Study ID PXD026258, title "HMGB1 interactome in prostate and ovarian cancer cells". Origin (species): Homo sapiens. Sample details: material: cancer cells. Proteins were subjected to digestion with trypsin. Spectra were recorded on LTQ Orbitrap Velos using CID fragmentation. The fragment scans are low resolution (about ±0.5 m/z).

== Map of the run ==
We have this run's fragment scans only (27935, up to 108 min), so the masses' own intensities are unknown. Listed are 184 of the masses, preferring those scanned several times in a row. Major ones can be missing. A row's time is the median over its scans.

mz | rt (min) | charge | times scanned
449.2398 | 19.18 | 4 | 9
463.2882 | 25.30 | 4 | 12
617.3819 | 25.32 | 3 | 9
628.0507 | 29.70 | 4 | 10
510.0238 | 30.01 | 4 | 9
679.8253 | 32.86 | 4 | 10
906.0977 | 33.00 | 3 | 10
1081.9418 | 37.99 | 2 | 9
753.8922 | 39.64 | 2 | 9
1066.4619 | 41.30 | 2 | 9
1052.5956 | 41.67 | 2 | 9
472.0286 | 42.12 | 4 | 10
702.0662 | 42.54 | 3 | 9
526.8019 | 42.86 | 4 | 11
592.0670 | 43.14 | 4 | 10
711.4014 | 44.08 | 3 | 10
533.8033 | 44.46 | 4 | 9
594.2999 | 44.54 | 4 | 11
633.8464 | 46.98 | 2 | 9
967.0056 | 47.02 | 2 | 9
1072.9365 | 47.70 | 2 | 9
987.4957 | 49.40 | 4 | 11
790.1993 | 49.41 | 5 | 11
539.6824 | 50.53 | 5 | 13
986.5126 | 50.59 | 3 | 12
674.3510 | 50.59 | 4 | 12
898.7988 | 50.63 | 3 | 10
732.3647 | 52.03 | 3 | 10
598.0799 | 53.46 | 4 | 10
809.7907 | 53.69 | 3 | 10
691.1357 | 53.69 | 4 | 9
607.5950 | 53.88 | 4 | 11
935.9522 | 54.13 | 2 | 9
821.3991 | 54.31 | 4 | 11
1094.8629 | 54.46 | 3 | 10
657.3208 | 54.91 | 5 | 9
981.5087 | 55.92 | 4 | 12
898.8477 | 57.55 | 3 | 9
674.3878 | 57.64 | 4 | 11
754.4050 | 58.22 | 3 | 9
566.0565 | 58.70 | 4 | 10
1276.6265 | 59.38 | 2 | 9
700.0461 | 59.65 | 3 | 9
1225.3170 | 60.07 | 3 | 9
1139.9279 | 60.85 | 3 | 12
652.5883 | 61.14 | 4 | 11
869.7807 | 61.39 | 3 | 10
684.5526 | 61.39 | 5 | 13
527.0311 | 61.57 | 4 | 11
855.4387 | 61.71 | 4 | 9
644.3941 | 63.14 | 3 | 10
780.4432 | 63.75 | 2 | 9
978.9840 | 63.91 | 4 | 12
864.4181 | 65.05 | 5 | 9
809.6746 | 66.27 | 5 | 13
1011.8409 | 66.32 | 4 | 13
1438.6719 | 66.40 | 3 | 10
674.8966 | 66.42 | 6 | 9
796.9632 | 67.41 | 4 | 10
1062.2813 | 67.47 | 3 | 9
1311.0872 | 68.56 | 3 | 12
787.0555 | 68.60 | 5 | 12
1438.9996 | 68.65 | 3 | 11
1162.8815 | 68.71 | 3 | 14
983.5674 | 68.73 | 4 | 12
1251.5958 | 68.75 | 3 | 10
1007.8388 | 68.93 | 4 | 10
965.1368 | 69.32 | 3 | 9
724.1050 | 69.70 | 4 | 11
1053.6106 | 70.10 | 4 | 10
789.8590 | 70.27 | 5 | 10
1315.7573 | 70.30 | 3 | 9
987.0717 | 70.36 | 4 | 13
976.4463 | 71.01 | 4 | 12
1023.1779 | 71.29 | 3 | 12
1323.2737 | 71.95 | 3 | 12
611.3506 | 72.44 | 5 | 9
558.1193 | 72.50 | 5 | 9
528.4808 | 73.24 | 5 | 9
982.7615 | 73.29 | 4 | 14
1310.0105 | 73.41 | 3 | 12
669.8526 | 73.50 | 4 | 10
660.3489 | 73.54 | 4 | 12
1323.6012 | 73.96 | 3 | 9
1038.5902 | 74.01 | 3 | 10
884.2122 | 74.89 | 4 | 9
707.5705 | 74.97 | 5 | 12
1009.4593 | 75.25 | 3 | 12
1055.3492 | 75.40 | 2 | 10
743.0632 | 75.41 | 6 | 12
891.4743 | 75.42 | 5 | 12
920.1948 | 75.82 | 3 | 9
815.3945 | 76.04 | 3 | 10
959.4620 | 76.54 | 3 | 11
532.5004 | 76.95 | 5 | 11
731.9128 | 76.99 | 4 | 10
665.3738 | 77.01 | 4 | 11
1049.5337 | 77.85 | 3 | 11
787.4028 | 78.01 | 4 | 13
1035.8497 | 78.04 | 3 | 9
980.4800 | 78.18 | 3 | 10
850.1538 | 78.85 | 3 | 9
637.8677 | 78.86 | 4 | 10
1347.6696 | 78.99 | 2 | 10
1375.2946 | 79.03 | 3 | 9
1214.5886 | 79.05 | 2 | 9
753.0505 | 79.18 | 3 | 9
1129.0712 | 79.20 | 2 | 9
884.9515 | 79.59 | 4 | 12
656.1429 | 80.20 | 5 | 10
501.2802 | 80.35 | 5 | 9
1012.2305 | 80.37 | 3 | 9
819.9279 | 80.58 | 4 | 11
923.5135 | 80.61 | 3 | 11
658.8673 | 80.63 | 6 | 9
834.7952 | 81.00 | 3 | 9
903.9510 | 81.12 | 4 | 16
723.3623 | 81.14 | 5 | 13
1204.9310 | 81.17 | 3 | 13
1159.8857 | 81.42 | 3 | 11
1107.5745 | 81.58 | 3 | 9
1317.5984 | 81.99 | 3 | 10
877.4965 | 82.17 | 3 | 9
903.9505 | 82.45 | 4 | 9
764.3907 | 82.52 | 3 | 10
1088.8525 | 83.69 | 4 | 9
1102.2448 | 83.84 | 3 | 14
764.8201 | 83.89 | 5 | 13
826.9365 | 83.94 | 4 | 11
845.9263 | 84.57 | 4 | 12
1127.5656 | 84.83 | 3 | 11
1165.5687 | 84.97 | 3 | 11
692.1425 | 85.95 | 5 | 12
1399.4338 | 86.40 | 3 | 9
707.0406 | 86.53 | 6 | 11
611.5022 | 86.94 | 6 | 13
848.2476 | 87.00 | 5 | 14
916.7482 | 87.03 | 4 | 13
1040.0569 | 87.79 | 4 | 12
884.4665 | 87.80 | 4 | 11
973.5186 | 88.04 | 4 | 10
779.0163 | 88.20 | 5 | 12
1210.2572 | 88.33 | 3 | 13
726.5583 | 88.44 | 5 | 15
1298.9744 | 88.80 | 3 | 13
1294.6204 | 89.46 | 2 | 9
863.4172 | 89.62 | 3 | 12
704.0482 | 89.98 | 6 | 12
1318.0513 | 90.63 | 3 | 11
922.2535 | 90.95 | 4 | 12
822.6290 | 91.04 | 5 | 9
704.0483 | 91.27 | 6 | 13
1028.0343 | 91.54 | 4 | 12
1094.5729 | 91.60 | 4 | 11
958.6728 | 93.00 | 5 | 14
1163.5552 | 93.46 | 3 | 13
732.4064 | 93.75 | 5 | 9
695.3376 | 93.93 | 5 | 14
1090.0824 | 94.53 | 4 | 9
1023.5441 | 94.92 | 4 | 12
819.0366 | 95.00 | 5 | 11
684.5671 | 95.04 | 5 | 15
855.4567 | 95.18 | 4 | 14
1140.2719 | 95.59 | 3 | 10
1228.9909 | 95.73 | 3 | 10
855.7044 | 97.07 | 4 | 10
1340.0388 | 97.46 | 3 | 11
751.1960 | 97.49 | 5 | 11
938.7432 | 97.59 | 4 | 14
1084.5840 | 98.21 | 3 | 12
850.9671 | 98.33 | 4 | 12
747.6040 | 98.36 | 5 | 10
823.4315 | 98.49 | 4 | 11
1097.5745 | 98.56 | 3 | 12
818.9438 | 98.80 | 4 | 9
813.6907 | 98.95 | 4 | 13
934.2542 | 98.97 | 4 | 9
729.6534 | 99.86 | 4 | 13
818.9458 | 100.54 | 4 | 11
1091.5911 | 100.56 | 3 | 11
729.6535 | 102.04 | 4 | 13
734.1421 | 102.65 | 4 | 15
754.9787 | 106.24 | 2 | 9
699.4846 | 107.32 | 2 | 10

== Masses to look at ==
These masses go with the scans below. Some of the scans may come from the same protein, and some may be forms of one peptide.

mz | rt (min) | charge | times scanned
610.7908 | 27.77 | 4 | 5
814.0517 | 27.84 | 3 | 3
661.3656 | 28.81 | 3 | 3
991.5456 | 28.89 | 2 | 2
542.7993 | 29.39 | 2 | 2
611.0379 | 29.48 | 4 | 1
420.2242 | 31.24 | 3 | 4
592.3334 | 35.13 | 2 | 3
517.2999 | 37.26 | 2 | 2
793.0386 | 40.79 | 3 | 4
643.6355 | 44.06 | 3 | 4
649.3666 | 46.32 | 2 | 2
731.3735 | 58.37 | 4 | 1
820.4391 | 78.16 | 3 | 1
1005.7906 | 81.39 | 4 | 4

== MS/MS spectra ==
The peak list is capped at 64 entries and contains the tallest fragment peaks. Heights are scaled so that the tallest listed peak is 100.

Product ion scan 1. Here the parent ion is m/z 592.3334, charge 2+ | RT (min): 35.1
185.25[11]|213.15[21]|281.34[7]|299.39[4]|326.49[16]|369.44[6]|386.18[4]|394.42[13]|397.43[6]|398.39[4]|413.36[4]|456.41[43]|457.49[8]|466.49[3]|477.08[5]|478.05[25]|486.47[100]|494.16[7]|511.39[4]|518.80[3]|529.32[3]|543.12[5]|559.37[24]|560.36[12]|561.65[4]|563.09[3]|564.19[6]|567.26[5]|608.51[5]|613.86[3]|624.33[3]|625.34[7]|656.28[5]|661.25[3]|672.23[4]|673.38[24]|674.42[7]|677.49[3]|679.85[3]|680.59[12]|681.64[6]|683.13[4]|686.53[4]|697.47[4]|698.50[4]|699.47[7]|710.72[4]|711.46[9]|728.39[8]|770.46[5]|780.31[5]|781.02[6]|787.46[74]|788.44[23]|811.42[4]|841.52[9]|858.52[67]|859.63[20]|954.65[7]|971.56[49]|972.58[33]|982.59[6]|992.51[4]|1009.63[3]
First choice: VILANNCPALR
Chance of being right: 0.90
Matched peaks: 185.25 = a2+, 213.15 = b2+, 326.49 = b3+, 369.44 = a4+, 394.42 = y7++, 397.43 = b4+, 456.41 = y4+, 457.49 = y4+ isotope, 486.47 = y9++, 511.39 = b5+, 559.37 = y5+, 560.36 = y5+ isotope, 625.34 = b6+, 673.38 = y6+, 674.42 = y6+ isotope, 711.46 = b7-NH3+, 728.39 = b7+, 770.46 = y7-NH3+, 787.46 = y7+, 788.44 = y7+ isotope, 841.52 = y8-NH3+, 858.52 = y8+, 859.63 = y8+ isotope, 971.56 = y9+, 972.58 = y9+ isotope, 992.51 = b10-NH3+, 1009.63 = b10+

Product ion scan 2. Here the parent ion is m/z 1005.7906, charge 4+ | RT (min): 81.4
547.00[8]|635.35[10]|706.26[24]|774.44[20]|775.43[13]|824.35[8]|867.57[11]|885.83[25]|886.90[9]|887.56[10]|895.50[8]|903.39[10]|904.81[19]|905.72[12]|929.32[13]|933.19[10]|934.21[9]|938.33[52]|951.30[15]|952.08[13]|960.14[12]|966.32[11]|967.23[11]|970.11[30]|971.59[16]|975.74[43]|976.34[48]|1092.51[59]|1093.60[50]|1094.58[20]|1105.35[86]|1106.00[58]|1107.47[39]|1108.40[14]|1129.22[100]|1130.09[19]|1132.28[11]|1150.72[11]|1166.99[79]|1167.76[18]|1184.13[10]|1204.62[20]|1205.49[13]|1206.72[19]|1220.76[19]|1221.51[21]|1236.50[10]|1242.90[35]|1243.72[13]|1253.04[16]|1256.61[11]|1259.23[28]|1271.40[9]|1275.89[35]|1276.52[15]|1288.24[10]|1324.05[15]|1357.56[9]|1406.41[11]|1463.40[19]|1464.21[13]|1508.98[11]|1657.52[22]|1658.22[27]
First choice: GHVDILAPTVQELAALEKEAQTSFLHLGYLPNQLFR at M+1
Chance of being right: 0.90
Matched peaks: 635.35 = b6+, 706.26 = b7+, 774.44 = y6+, 887.56 = y7+, 971.59 = b27+++, 1105.35 = y29+++, 1107.47 = y9+, 1108.40 = y9+ isotope, 1129.22 = y30+++, 1166.99 = y31+++, 1204.62 = y32+++, 1220.76 = y10+, 1242.90 = y33+++, 1253.04 = y21++, 1288.24 = y22++, 1324.05 = y23++, 1357.56 = y11+, 1508.98 = y26++, 1657.52 = y29++

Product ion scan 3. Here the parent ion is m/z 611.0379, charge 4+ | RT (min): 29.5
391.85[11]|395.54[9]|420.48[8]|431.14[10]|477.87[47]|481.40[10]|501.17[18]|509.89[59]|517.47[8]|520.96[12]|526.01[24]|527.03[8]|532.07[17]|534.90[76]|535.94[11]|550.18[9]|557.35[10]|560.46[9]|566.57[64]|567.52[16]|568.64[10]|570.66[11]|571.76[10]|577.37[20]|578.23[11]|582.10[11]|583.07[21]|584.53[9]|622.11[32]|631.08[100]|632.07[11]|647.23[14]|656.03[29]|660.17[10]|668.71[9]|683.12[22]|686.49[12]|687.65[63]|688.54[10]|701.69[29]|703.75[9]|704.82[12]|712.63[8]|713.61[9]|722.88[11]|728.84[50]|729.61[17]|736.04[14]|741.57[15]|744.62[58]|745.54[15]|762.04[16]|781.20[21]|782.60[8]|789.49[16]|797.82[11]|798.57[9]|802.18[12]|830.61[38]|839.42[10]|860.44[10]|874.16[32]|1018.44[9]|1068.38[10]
First choice: TGVHHYSGN[+0.9840]NIELGTACGKYYR
Chance of being right: 0.60
Runners-up: TGVHHYSGNN[+0.9840]IELGTACGKYYR (prob. 0.30)
Matched peaks for the leading candidate: 391.85 = b7++, 477.87 = b9++, 501.17 = y3+, 509.89 = y9++, 532.07 = b5+, 534.90 = b10++ or y14+++, 566.57 = y10++, 631.08 = y11++, 656.03 = b12++, 686.49 = y5+, 687.65 = y12++, 728.84 = y19+++, 744.62 = y13++, 789.49 = y6+, 830.61 = y15++, 839.42 = b8+, 860.44 = y7+, 874.16 = y16++, 1018.44 = y9+, 1068.38 = b10+

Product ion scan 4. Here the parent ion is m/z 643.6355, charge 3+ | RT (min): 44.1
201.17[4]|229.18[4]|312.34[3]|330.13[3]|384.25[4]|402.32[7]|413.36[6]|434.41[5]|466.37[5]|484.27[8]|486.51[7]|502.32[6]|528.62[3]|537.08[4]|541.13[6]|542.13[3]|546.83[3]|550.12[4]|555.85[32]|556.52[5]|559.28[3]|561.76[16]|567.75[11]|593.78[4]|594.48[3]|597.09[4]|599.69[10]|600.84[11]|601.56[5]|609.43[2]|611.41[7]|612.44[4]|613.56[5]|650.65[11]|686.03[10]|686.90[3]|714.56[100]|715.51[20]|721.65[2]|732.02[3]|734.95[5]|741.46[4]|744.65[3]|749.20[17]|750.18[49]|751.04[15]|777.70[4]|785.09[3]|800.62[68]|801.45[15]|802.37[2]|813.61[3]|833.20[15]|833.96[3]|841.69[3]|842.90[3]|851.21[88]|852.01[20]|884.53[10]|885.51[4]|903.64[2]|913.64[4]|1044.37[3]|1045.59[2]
First choice: DLTTAGAVTQCYRDMGAR
Chance of being right: 0.90
Matched peaks: 201.17 = a2+, 330.13 = b3+, 484.27 = b5-H2O+, 502.32 = b5+, 559.28 = b6+, 561.76 = y16-H2O+++, 567.75 = y16+++, 600.84 = y10++, 650.65 = y11++, 686.03 = y12++, 714.56 = y13++, 750.18 = y14++, 800.62 = y15++, 851.21 = y16++

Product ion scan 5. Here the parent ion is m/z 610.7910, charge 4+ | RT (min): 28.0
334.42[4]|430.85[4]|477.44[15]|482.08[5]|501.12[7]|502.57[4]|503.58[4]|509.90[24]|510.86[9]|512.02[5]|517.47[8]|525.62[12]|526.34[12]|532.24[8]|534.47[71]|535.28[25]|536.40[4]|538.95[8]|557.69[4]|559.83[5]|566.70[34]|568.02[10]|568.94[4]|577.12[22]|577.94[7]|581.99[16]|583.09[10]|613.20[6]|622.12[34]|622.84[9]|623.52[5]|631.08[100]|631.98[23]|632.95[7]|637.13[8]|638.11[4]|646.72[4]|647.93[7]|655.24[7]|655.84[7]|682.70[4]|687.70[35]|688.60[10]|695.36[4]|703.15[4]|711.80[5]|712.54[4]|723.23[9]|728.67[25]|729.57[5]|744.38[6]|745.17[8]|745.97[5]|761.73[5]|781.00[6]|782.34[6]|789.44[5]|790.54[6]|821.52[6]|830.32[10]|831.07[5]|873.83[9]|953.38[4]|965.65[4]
First choice: TGVHHYSGNNIELGTACGKYYR
Chance of being right: 0.90
Matched peaks: 477.44 = b9++, 509.90 = y9++, 532.24 = b5+, 534.47 = b10++, 566.70 = y10++, 581.99 = b11-H2O++, 631.08 = y11++, 687.70 = y12++, 695.36 = b6+, 728.67 = y19+++, 744.38 = y13++, 782.34 = b7+, 789.44 = y6+, 830.32 = y15++, 873.83 = y16++, 953.38 = b9+

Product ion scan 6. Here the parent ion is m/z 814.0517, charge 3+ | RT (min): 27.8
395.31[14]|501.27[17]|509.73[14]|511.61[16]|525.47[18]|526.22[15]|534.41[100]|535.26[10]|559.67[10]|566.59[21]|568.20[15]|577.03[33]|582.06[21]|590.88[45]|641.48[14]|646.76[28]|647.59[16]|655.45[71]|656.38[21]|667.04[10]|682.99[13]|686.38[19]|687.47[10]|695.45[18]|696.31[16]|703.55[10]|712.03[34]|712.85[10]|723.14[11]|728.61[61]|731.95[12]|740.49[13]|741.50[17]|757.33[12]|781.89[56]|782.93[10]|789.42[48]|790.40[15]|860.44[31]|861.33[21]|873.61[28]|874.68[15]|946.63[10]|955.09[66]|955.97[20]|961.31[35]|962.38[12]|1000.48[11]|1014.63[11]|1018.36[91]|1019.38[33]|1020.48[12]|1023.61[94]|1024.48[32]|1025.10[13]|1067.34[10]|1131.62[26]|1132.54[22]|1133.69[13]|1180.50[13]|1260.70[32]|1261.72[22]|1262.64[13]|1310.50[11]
Same neutral mass as scan 5, in a different charge state and at about the same time. Recurring here: scan 5's b6+, b10++, y6+, y9++, y10++, y16++ and y19+++.
First choice: TGVHHYSGNNIELGTACGKYYR
Chance of being right: 0.90
Matched peaks: 395.31 = b4+, 501.27 = y3+, 509.73 = y9++, 534.41 = b10++, 566.59 = y10++, 590.88 = b11++, 655.45 = b12++, 682.99 = y18+++, 686.38 = y5+, 695.45 = b6+, 712.03 = b13++, 728.61 = y19+++, 740.49 = b14++, 781.89 = b15-H2O++, 789.42 = y6+, 790.40 = y6+ isotope, 860.44 = y7+, 861.33 = y7+ isotope, 873.61 = y16++, 955.09 = y17++, 961.31 = y8+, 962.38 = y8+ isotope, 1000.48 = y9-H2O+, 1018.36 = y9+, 1019.38 = y9+ isotope, 1023.61 = y18++, 1067.34 = b10+, 1131.62 = y10+, 1132.54 = y10+ isotope, 1180.50 = b11+, 1260.70 = y11+, 1261.72 = y11+ isotope

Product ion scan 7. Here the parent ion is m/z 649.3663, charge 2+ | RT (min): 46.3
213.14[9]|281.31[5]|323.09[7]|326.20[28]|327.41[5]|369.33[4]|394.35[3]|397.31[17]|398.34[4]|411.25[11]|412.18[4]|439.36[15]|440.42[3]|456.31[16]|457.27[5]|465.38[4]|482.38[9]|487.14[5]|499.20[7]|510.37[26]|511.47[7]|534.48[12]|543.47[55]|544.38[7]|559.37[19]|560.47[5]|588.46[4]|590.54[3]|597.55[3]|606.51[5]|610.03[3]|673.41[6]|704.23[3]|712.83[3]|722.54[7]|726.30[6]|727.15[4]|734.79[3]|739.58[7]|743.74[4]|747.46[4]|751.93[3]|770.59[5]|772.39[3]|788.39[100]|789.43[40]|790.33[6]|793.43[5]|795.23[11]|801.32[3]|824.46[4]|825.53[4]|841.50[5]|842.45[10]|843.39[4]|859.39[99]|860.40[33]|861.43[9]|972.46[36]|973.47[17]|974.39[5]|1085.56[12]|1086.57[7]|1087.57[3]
Compared with scan 1, this peptide measures about 114.07 Da heavier. Recurring here: scan 1's y4+, y5+ and y6+. Moved by the same mass, divided by the ion's charge: scan 1's b6+ to 739.58 (b7+ here), b7+ to 842.45 (b8+ here), y8+ to 972.46 (y9+ here), y9+ to 1085.56 (y10+ here), y9++ to 543.47 (y10++ here).
First choice: LVILAN[+0.9840]NCPALR
Chance of being right: 0.70
Runners-up: LVILANN[+0.9840]CPALR (prob. 0.20)
Matched peaks for the leading candidate: 213.14 = b2+, 326.20 = b3+, 411.25 = a4+, 439.36 = b4+, 440.42 = b4+ isotope, 456.31 = y4+, 457.27 = y4+ isotope, 482.38 = a5+, 510.37 = b5+, 511.47 = b5+ isotope, 543.47 = y10++, 559.37 = y5+, 560.47 = y5+ isotope, 673.41 = y6+, 739.58 = b7+, 788.39 = y7+, 789.43 = y7+ isotope, 824.46 = b8-H2O+, 842.45 = b8+, 843.39 = b8+ isotope, 859.39 = y8+, 860.40 = y8+ isotope, 972.46 = y9+, 973.47 = y9+ isotope, 1085.56 = y10+, 1086.57 = y10+ isotope

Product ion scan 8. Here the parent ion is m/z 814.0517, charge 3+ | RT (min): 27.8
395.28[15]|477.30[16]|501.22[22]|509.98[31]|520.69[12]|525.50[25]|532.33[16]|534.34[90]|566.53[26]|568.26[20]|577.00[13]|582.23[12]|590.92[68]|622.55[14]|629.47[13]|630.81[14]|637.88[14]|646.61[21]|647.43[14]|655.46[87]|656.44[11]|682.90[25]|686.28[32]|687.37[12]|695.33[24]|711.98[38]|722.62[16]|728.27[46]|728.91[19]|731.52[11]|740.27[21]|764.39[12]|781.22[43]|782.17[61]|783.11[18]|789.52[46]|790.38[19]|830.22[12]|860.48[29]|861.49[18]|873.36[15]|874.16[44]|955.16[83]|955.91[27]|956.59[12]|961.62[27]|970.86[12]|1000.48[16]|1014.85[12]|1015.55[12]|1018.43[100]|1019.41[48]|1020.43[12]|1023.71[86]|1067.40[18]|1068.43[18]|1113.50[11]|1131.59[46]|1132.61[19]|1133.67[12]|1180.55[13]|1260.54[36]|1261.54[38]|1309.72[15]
The same precursor as scan 6 and at about the same time. Shared peaks include scan 6's y9++, y10+, y10++, y11+, y16++, y17++, y18++ and y18+++.
First choice: TGVHHYSGNNIELGTACGKYYR
Chance of being right: 0.90
Matched peaks: 395.28 = b4+, 477.30 = b9++, 501.22 = y3+, 509.98 = y9++, 532.33 = b5+, 534.34 = b10++, 566.53 = y10++, 590.92 = b11++, 629.47 = y4+, 630.81 = y11++, 655.46 = b12++, 682.90 = y18+++, 686.28 = y5+, 695.33 = b6+, 711.98 = b13++, 731.52 = b14-H2O++, 740.27 = b14++, 764.39 = b7-H2O+, 782.17 = b7+ or b15-H2O++, 789.52 = y6+, 790.38 = y6+ isotope, 830.22 = y15++, 860.48 = y7+, 861.49 = y7+ isotope, 873.36 = y16++, 955.16 = y17++, 961.62 = y8+ or b19-H2O++, 970.86 = b19++, 1000.48 = y9-H2O+, 1018.43 = y9+, 1019.41 = y9+ isotope, 1023.71 = y18++, 1067.40 = b10+, 1113.50 = y10-H2O+, 1131.59 = y10+, 1132.61 = y10+ isotope, 1180.55 = b11+, 1260.54 = y11+, 1309.72 = b12+

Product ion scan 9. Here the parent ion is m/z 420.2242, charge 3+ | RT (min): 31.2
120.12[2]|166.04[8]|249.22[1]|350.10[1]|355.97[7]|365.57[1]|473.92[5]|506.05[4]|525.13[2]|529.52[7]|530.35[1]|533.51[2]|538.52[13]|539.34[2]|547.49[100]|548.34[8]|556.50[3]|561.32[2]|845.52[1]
First choice: FTTKRPNTFF
Chance of being right: 0.99
Matched peaks: 166.04 = y1+, 249.22 = b2+, 350.10 = b3+, 473.92 = b8++, 506.05 = y8++, 538.52 = b9-H2O++, 547.49 = b9++, 556.50 = y9++, 845.52 = b7+

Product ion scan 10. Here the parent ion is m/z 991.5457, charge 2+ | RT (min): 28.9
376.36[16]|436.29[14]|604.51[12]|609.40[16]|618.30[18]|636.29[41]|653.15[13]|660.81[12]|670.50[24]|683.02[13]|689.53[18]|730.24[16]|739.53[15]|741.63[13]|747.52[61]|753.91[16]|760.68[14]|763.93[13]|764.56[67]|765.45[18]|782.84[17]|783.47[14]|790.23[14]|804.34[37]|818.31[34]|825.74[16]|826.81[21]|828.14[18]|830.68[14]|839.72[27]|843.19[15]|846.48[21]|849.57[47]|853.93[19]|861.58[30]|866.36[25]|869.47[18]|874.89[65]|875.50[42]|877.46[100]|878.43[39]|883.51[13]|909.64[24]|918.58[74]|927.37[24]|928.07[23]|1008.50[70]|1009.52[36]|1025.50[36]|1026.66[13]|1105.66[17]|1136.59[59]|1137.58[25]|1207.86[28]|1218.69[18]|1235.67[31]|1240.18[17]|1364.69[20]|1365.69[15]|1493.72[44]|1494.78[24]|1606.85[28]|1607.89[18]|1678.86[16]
First choice: ARAHSIQIMKVEEIAASK
Chance of being right: 0.99
Matched peaks: 436.29 = b4+, 618.30 = y6+ or b6-H2O+, 636.29 = b6+, 683.02 = b12++, 730.24 = y7-NH3+ or y13++, 747.52 = b13++ or y7+, 764.56 = b7+, 765.45 = b7+ isotope, 846.48 = y8+, 874.89 = b16++, 877.46 = b8+, 878.43 = b8+ isotope, 918.58 = b17++, 1008.50 = b9+, 1009.52 = b9+ isotope, 1105.66 = y10+, 1136.59 = b10+, 1137.58 = b10+ isotope, 1218.69 = y11+, 1235.67 = b11+, 1364.69 = b12+, 1365.69 = b12+ isotope, 1493.72 = b13+, 1494.78 = b13+ isotope, 1606.85 = b14+, 1607.89 = b14+ isotope

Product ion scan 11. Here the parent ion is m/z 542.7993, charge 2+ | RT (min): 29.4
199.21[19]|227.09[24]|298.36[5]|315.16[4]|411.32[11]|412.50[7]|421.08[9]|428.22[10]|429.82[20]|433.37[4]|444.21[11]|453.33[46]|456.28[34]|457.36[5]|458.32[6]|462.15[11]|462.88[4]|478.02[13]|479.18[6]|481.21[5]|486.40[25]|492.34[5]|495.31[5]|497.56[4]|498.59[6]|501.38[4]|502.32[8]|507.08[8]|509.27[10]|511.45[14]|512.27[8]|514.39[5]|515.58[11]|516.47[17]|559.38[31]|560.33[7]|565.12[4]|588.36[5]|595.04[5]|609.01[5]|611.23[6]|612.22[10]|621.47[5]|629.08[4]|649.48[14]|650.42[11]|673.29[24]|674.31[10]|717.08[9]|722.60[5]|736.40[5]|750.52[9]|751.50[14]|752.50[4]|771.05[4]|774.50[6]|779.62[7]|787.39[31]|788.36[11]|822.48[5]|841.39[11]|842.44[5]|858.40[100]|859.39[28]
Against scan 1, the neutral mass is about 99.07 Da lighter. The peaks in common include scan 1's y4+, y5+, y6+, y7+, y8+ and y9++. Moved by the same mass: scan 1's b3+ to 227.09 (b2+ here).
First choice: ILANNCPALR
Chance of being right: 0.90
Matched peaks: 199.21 = a2+, 227.09 = b2+, 429.82 = y8++, 456.28 = y4+, 457.36 = y4+ isotope, 486.40 = y9++, 509.27 = b5-NH3+, 559.38 = y5+, 560.33 = y5+ isotope, 611.23 = b6-H2O+, 612.22 = b6-NH3+, 673.29 = y6+, 674.31 = y6+ isotope, 787.39 = y7+, 788.36 = y7+ isotope, 841.39 = y8-NH3+, 842.44 = y8-NH3+ isotope, 858.40 = y8+, 859.39 = y8+ isotope

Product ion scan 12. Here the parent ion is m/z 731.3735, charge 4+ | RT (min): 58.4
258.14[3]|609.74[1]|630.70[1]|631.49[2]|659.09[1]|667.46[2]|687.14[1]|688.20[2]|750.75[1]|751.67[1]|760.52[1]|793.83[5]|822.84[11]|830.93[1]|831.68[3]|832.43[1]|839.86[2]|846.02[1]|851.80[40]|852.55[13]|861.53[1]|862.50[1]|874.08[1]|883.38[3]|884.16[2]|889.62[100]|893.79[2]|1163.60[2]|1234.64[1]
First choice: AGDDGDLRECISTLAQPDLPPQAKKAGR
Chance of being right: 0.90
Matched peaks: 667.46 = b13++, 831.68 = b24+++, 889.62 = y17++, 893.79 = y25+++

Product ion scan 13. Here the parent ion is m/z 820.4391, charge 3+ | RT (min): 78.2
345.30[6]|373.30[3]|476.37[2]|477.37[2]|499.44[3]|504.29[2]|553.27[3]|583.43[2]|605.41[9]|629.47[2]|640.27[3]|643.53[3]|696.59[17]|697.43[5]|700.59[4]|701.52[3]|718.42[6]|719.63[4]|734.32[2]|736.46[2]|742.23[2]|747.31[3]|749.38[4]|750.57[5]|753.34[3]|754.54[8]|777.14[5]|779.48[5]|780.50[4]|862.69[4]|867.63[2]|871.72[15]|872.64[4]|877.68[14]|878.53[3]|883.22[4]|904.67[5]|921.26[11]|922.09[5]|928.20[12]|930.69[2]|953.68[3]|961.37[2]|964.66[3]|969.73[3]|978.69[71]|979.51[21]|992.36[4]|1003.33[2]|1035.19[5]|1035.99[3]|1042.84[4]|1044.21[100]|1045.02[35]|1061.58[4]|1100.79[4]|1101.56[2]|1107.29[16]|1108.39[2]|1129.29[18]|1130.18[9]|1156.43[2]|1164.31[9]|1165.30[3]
First choice: MSLENDKILQIITELIKTENN
Chance of being right: 0.99
Matched peaks: 477.37 = y4+, 605.41 = y5+, 643.53 = b11++, 718.42 = y6+, 750.57 = b13++, 871.72 = b15++, 928.20 = b16++, 1042.84 = b18++, 1061.58 = y9+, 1107.29 = b19++, 1164.31 = b20++

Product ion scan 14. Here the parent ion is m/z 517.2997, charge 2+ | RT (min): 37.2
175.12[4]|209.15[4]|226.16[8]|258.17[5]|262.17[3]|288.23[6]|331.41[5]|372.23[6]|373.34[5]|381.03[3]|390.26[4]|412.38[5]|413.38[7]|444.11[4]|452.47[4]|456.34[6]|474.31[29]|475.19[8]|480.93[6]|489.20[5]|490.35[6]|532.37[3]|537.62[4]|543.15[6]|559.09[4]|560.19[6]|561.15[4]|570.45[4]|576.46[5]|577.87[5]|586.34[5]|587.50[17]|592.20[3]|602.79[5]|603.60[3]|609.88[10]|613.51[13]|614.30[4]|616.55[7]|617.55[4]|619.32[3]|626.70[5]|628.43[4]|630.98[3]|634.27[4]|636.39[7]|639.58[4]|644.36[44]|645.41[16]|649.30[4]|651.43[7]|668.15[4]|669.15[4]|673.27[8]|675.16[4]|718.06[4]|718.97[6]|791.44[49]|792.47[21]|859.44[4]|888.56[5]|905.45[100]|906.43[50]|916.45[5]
First choice: KNFGIWLR
Chance of being right: 0.99
Matched peaks: 175.12 = y1+, 226.16 = b2-NH3+, 288.23 = y2+, 372.23 = b3-H2O+, 390.26 = b3+, 456.34 = y3-H2O+, 474.31 = y3+, 475.19 = y3+ isotope, 587.50 = y4+, 644.36 = y5+, 645.41 = y5+ isotope, 791.44 = y6+, 792.47 = y6+ isotope, 859.44 = b7+, 905.45 = y7+, 906.43 = y7+ isotope

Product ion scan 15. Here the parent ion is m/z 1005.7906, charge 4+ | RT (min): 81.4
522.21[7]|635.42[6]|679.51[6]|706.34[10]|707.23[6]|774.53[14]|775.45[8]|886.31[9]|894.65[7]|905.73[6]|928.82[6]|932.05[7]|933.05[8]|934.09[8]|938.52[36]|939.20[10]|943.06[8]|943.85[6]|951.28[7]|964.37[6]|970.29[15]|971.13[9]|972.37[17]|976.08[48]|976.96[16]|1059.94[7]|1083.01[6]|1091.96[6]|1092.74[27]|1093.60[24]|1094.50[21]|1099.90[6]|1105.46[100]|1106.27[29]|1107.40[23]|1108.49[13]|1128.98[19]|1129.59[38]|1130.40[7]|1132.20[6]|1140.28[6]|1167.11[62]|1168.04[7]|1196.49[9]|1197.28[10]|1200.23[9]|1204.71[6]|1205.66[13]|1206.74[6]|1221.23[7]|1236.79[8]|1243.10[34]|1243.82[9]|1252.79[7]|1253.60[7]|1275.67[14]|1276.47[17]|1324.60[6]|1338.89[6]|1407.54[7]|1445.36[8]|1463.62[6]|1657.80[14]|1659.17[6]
First choice: GHVDILAPTVQELAALEKEAQTSFLHLGYLPNQLFR at M+1
Chance of being right: 0.35
Runners-up: GHVDILAPTVQELAALEKEAQTSFLHLGYLPN[Deamidated]QLFR (prob. 0.15); GHVDILAPTVQELAALEKEAQ[Deamidated]TSFLHLGYLPNQLFR (prob. 0.15); GHVDILAPTVQELAALEKEAQTSFLHLGYLPNQ[Deamidated]LFR (prob. 0.10)
Matched peaks for the leading candidate: 522.21 = b5+, 635.42 = b6+, 679.51 = y11++, 706.34 = b7+, 774.53 = y6+, 886.31 = b9-H2O+, 1105.46 = y29+++, 1128.98 = y30+++, 1167.11 = y31+++, 1196.49 = y20++, 1243.10 = y33+++, 1252.79 = y21++, 1657.80 = y29++

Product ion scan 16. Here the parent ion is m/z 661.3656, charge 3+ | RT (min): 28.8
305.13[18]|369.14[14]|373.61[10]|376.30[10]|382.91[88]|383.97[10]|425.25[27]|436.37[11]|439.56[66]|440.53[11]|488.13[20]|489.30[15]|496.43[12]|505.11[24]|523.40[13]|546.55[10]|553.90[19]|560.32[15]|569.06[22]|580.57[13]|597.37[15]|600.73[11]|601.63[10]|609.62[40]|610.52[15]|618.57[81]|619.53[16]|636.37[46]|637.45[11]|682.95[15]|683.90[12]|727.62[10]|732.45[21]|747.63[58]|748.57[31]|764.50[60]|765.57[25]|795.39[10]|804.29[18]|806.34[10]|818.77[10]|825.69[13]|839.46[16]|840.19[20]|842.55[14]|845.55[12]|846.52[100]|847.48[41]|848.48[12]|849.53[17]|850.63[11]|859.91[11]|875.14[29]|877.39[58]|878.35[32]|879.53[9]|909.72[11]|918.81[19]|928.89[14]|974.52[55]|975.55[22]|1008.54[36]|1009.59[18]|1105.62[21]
Same neutral mass as scan 10, at another charge and at about the same time. Recurring here: that scan's b7+, b8+, b9+, b12++, b16++, b17++, y8+ and y10+.
First choice: ARAHSIQIMKVEEIAASK
Chance of being right: 0.99
Matched peaks: 305.13 = y3+, 376.30 = y4+, 382.91 = b7++, 436.37 = b4+, 439.56 = b8++, 488.13 = y9++, 523.40 = b5+, 569.06 = b10++, 609.62 = y11++ or b11-H2O++, 618.57 = b11++ or y6+, 636.37 = b6+, 637.45 = b6+ isotope, 682.95 = b12++, 747.63 = b13++ or y7+, 764.50 = b7+, 765.57 = b7+ isotope, 804.29 = b14++, 839.46 = b15++, 842.55 = y15++, 846.52 = y8+, 847.48 = y8+ isotope, 875.14 = b16++, 877.39 = b8+, 878.35 = b8+ isotope, 918.81 = b17++, 974.52 = y9+, 975.55 = y9+ isotope, 1008.54 = b9+, 1009.59 = b9+ isotope, 1105.62 = y10+

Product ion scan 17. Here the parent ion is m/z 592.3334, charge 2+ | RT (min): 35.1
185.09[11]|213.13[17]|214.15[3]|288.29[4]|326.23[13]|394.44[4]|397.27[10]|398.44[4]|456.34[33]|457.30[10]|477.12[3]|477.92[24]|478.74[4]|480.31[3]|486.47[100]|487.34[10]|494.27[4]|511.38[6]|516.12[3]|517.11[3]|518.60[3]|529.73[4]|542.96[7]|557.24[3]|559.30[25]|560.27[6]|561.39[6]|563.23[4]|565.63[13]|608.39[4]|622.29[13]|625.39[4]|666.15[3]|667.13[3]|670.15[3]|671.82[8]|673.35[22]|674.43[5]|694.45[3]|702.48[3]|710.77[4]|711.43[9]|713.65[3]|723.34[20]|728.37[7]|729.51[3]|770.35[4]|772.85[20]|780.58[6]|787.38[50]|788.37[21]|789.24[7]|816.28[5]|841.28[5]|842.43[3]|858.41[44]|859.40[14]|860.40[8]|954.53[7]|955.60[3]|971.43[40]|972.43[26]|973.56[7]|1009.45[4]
Same precursor as scan 1 and at about the same time. The peaks in common include that scan's b10+, y4+, y5+, y6+, y7+, y8+, y9+ and y9++.
First choice: VILANNCPALR
Chance of being right: 0.90
Matched peaks: 185.09 = a2+, 213.13 = b2+, 288.29 = y2+, 326.23 = b3+, 397.27 = b4+, 456.34 = y4+, 457.30 = y4+ isotope, 486.47 = y9++, 494.27 = b5-NH3+, 511.38 = b5+, 559.30 = y5+, 560.27 = y5+ isotope, 608.39 = b6-NH3+, 625.39 = b6+, 673.35 = y6+, 674.43 = y6+ isotope, 711.43 = b7-NH3+, 728.37 = b7+, 729.51 = b7+ isotope, 770.35 = y7-NH3+, 787.38 = y7+, 788.37 = y7+ isotope, 858.41 = y8+, 859.40 = y8+ isotope, 954.53 = y9-NH3+, 955.60 = y9-NH3+ isotope, 971.43 = y9+, 972.43 = y9+ isotope, 1009.45 = b10+

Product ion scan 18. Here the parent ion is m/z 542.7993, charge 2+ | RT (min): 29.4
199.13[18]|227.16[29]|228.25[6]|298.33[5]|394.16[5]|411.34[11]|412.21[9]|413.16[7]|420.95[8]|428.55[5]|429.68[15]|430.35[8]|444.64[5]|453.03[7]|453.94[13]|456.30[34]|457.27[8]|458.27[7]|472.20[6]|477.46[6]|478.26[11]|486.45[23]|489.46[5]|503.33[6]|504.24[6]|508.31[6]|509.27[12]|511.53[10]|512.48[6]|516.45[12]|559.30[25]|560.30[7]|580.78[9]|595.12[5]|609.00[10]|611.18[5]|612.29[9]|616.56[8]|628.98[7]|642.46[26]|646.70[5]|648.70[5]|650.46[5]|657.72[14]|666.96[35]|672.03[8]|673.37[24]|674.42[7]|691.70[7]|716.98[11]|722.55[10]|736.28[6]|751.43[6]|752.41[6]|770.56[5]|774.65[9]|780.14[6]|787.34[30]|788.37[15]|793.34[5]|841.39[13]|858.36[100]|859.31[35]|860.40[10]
The same precursor as scan 11 and at about the same time. Shared peaks include scan 11's b2+, y4+, y5+, y6+, y7+, y8+, y8++ and y9++.
First choice: ILANNCPALR
Chance of being right: 0.90
Matched peaks: 199.13 = a2+, 227.16 = b2+, 298.33 = b3+, 412.21 = b4+, 429.68 = y8++, 456.30 = y4+, 457.27 = y4+ isotope, 486.45 = y9++, 508.31 = b5-H2O+, 509.27 = b5-NH3+, 559.30 = y5+, 560.30 = y5+ isotope, 612.29 = b6-NH3+, 673.37 = y6+, 674.42 = y6+ isotope, 787.34 = y7+, 788.37 = y7+ isotope, 841.39 = y8-NH3+, 858.36 = y8+, 859.31 = y8+ isotope

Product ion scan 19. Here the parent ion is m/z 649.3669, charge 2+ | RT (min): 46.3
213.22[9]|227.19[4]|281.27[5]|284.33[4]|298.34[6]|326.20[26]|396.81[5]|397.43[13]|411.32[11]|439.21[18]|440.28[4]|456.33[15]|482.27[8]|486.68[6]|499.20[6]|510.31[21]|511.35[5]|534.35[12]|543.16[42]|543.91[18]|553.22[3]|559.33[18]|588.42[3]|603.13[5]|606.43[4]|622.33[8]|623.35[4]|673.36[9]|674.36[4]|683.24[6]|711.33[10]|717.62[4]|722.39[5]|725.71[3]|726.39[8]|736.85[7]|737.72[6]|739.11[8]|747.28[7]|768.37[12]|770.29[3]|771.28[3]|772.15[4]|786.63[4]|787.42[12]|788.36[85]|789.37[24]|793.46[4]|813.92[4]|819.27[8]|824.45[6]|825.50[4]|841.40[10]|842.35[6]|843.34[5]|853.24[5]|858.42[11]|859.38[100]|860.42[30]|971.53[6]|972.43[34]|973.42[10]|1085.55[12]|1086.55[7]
Against scan 1, the neutral mass is about 114.07 Da heavier. Shared peaks include scan 1's y4+, y5+ and y9++. Moved by the same mass: scan 1's y8+ to 972.43 (y9+ here), y9+ to 1085.55 (y10+ here).
First choice: LVILANN[+0.9840]CPALR
Chance of being right: 0.70
Runners-up: LVILAN[+0.9840]NCPALR (prob. 0.15)
Matched peaks for the leading candidate: 213.22 = b2+, 298.34 = a3+, 326.20 = b3+, 411.32 = a4+, 439.21 = b4+ or y4-NH3+, 456.33 = y4+, 482.27 = a5+, 486.68 = y9++, 510.31 = b5+, 511.35 = b5+ isotope, 543.16 = y10++, 559.33 = y5+, 606.43 = b6-H2O+, 722.39 = b7-NH3+, 770.29 = y7-H2O+, 771.28 = y7-NH3+, 788.36 = y7+, 789.37 = y7+ isotope, 824.45 = b8-H2O+, 841.40 = y8-H2O+, 859.38 = y8+, 860.42 = y8+ isotope, 972.43 = y9+, 973.42 = y9+ isotope, 1085.55 = y10+, 1086.55 = y10+ isotope

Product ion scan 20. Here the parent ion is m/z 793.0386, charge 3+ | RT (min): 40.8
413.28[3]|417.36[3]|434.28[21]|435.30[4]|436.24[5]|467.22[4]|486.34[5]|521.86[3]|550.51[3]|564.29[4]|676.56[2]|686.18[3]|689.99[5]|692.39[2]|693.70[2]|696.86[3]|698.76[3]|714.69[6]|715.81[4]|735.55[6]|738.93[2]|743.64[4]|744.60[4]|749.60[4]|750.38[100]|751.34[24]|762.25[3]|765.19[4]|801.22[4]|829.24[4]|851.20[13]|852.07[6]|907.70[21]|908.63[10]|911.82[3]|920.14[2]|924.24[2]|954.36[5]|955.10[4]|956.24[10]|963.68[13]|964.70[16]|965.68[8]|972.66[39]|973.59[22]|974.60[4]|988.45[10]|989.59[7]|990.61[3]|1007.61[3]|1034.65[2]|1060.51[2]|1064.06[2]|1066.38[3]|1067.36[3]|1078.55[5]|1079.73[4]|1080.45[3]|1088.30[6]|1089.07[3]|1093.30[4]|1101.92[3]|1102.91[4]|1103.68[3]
First choice: EYRDLTTAGAVTQCYRDMGAR
Chance of being right: 0.90
Matched peaks: 434.28 = y4+, 435.30 = y4+ isotope, 564.29 = b4+, 851.20 = y16++, 907.70 = y17++, 956.24 = y18-H2O++, 963.68 = b17-H2O++, 964.70 = y18++, 972.66 = b17++, 1007.61 = b9+, 1078.55 = b10+, 1079.73 = b10+ isotope

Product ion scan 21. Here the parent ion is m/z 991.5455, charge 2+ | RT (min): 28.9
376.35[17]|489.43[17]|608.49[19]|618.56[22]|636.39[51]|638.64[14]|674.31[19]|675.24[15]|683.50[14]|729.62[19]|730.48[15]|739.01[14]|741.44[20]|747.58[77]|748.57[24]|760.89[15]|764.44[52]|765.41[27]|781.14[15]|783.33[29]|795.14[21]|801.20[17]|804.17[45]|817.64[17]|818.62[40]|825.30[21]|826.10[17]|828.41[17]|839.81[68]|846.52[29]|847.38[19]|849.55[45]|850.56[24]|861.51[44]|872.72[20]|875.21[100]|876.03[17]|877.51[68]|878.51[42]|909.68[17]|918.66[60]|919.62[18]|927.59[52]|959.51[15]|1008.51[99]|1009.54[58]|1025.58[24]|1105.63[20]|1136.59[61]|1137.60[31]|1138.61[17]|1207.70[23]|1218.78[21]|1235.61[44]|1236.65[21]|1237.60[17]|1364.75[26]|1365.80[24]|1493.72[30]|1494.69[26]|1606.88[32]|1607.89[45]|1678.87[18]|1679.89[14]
The same precursor as scan 10 and at about the same time. Recurring here: that scan's b12+, b13+, b14+, b16++, b17++, y8+, y10+ and y11+.
First choice: ARAHSIQIMKVEEIAASK
Chance of being right: 0.99
Matched peaks: 376.35 = y4+, 489.43 = y5+, 636.39 = b6+, 747.58 = b13++ or y7+, 764.44 = b7+, 765.41 = b7+ isotope, 804.17 = b14++, 828.41 = y8-H2O+, 846.52 = y8+, 847.38 = y8+ isotope, 849.55 = a8+, 875.21 = b16++, 877.51 = b8+, 878.51 = b8+ isotope, 918.66 = b17++, 1008.51 = b9+, 1009.54 = b9+ isotope, 1105.63 = y10+, 1136.59 = b10+, 1137.60 = b10+ isotope, 1207.70 = a11+, 1218.78 = y11+, 1235.61 = b11+, 1236.65 = b11+ isotope, 1364.75 = b12+, 1365.80 = b12+ isotope, 1493.72 = b13+, 1494.69 = b13+ isotope, 1606.88 = b14+

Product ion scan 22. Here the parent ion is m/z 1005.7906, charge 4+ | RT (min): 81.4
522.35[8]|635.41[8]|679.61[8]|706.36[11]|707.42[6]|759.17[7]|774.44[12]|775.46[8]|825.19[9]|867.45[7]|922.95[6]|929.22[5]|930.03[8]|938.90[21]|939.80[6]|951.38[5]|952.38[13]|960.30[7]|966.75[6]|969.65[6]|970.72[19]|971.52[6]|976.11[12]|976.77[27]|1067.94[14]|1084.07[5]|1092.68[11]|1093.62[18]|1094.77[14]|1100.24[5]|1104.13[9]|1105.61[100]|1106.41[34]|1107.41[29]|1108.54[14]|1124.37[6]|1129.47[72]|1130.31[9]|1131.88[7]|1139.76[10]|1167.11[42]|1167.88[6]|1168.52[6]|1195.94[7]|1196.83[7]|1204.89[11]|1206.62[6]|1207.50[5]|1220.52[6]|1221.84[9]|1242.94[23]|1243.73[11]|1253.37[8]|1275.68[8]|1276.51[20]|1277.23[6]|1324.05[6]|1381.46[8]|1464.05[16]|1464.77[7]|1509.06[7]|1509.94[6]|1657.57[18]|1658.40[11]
First choice: GHVDILAPTVQELAALEKEAQTSFLHLGYLPNQLFR at M+1
Chance of being right: 0.80
Matched peaks: 522.35 = b5+, 635.41 = b6+, 679.61 = y11++, 706.36 = b7+, 707.42 = b7+ isotope, 774.44 = y6+, 1067.94 = y18++, 1105.61 = y29+++, 1167.11 = y31+++, 1220.52 = y10+, 1242.94 = y33+++, 1509.06 = y26++, 1657.57 = y29++

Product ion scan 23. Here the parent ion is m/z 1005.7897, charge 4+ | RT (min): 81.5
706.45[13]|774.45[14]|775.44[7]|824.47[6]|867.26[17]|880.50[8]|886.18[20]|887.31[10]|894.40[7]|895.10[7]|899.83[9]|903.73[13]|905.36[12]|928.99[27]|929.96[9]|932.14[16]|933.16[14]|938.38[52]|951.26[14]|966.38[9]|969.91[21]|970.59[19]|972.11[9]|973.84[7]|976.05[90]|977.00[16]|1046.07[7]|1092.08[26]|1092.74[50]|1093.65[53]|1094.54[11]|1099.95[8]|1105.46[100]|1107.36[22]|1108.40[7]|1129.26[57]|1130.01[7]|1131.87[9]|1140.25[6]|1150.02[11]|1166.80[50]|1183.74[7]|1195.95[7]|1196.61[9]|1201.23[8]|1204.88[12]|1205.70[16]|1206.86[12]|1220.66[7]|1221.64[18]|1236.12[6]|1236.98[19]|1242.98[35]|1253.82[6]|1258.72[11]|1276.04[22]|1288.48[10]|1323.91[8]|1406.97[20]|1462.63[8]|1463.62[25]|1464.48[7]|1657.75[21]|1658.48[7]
First choice: GHVDILAPTVQELAALEKEAQTSFLHLGYLPNQLFR at M+1
Chance of being right: 0.75
Matched peaks: 706.45 = b7+, 774.45 = y6+, 775.44 = y6+ isotope, 903.73 = y15++, 1105.46 = y29+++, 1107.36 = y9+ or b21++, 1129.26 = y30+++, 1131.87 = y19++, 1166.80 = y31+++, 1196.61 = y20++, 1220.66 = y10+, 1242.98 = y33+++, 1276.04 = y34+++, 1288.48 = y22++, 1323.91 = y23++, 1657.75 = y29++

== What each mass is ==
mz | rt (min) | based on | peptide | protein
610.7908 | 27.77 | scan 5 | TGVHHYSGNNIELGTACGKYYR | RPL30
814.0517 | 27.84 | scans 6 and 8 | TGVHHYSGNNIELGTACGKYYR | RPL30
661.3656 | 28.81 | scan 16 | ARAHSIQIMKVEEIAASK | RPL18A
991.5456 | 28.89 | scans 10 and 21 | ARAHSIQIMKVEEIAASK | RPL18A
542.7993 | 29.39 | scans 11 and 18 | ILANNCPALR | RPL30
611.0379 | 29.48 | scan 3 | TGVHHYSGN[+0.9840]NIELGTACGKYYR (site uncertain) | RPL30
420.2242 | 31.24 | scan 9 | FTTKRPNTFF | RPL18A
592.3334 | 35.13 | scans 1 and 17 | VILANNCPALR | RPL30
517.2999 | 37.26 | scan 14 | KNFGIWLR | RPL18A
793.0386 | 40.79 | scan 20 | EYRDLTTAGAVTQCYRDMGAR | RPL18A
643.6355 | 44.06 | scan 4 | DLTTAGAVTQCYRDMGAR | RPL18A
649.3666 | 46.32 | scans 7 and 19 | LVILANN[+0.9840]CPALR (site uncertain) | RPL30
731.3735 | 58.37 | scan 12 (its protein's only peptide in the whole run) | AGDDGDLRECISTLAQPDLPPQAKKAGR | PNMA8B (rests on one peptide)
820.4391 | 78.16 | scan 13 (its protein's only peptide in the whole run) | MSLENDKILQIITELIKTENN | DHX29 (rests on one peptide)
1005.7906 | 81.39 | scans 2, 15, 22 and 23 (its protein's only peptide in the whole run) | GHVDILAPTVQELAALEKEAQTSFLHLGYLPNQLFR at M+1 | DDX1 (rests on one peptide)

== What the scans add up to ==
- Scans 1, 3, 5, 6, 7, 8, 11, 17, 18 and 19: 4 peptides of Large ribosomal subunit protein eL30 (RPL30, P62888). These scans cover residues 45-56 and 69-90 of its 115 residues.
- Scans 4, 9, 10, 14, 16, 20 and 21: 5 peptides of Large ribosomal subunit protein eL20 (RPL18A, Q02543). These scans cover residues 76-83, 96-116, 119-136 and 167-176 of its 176 residues.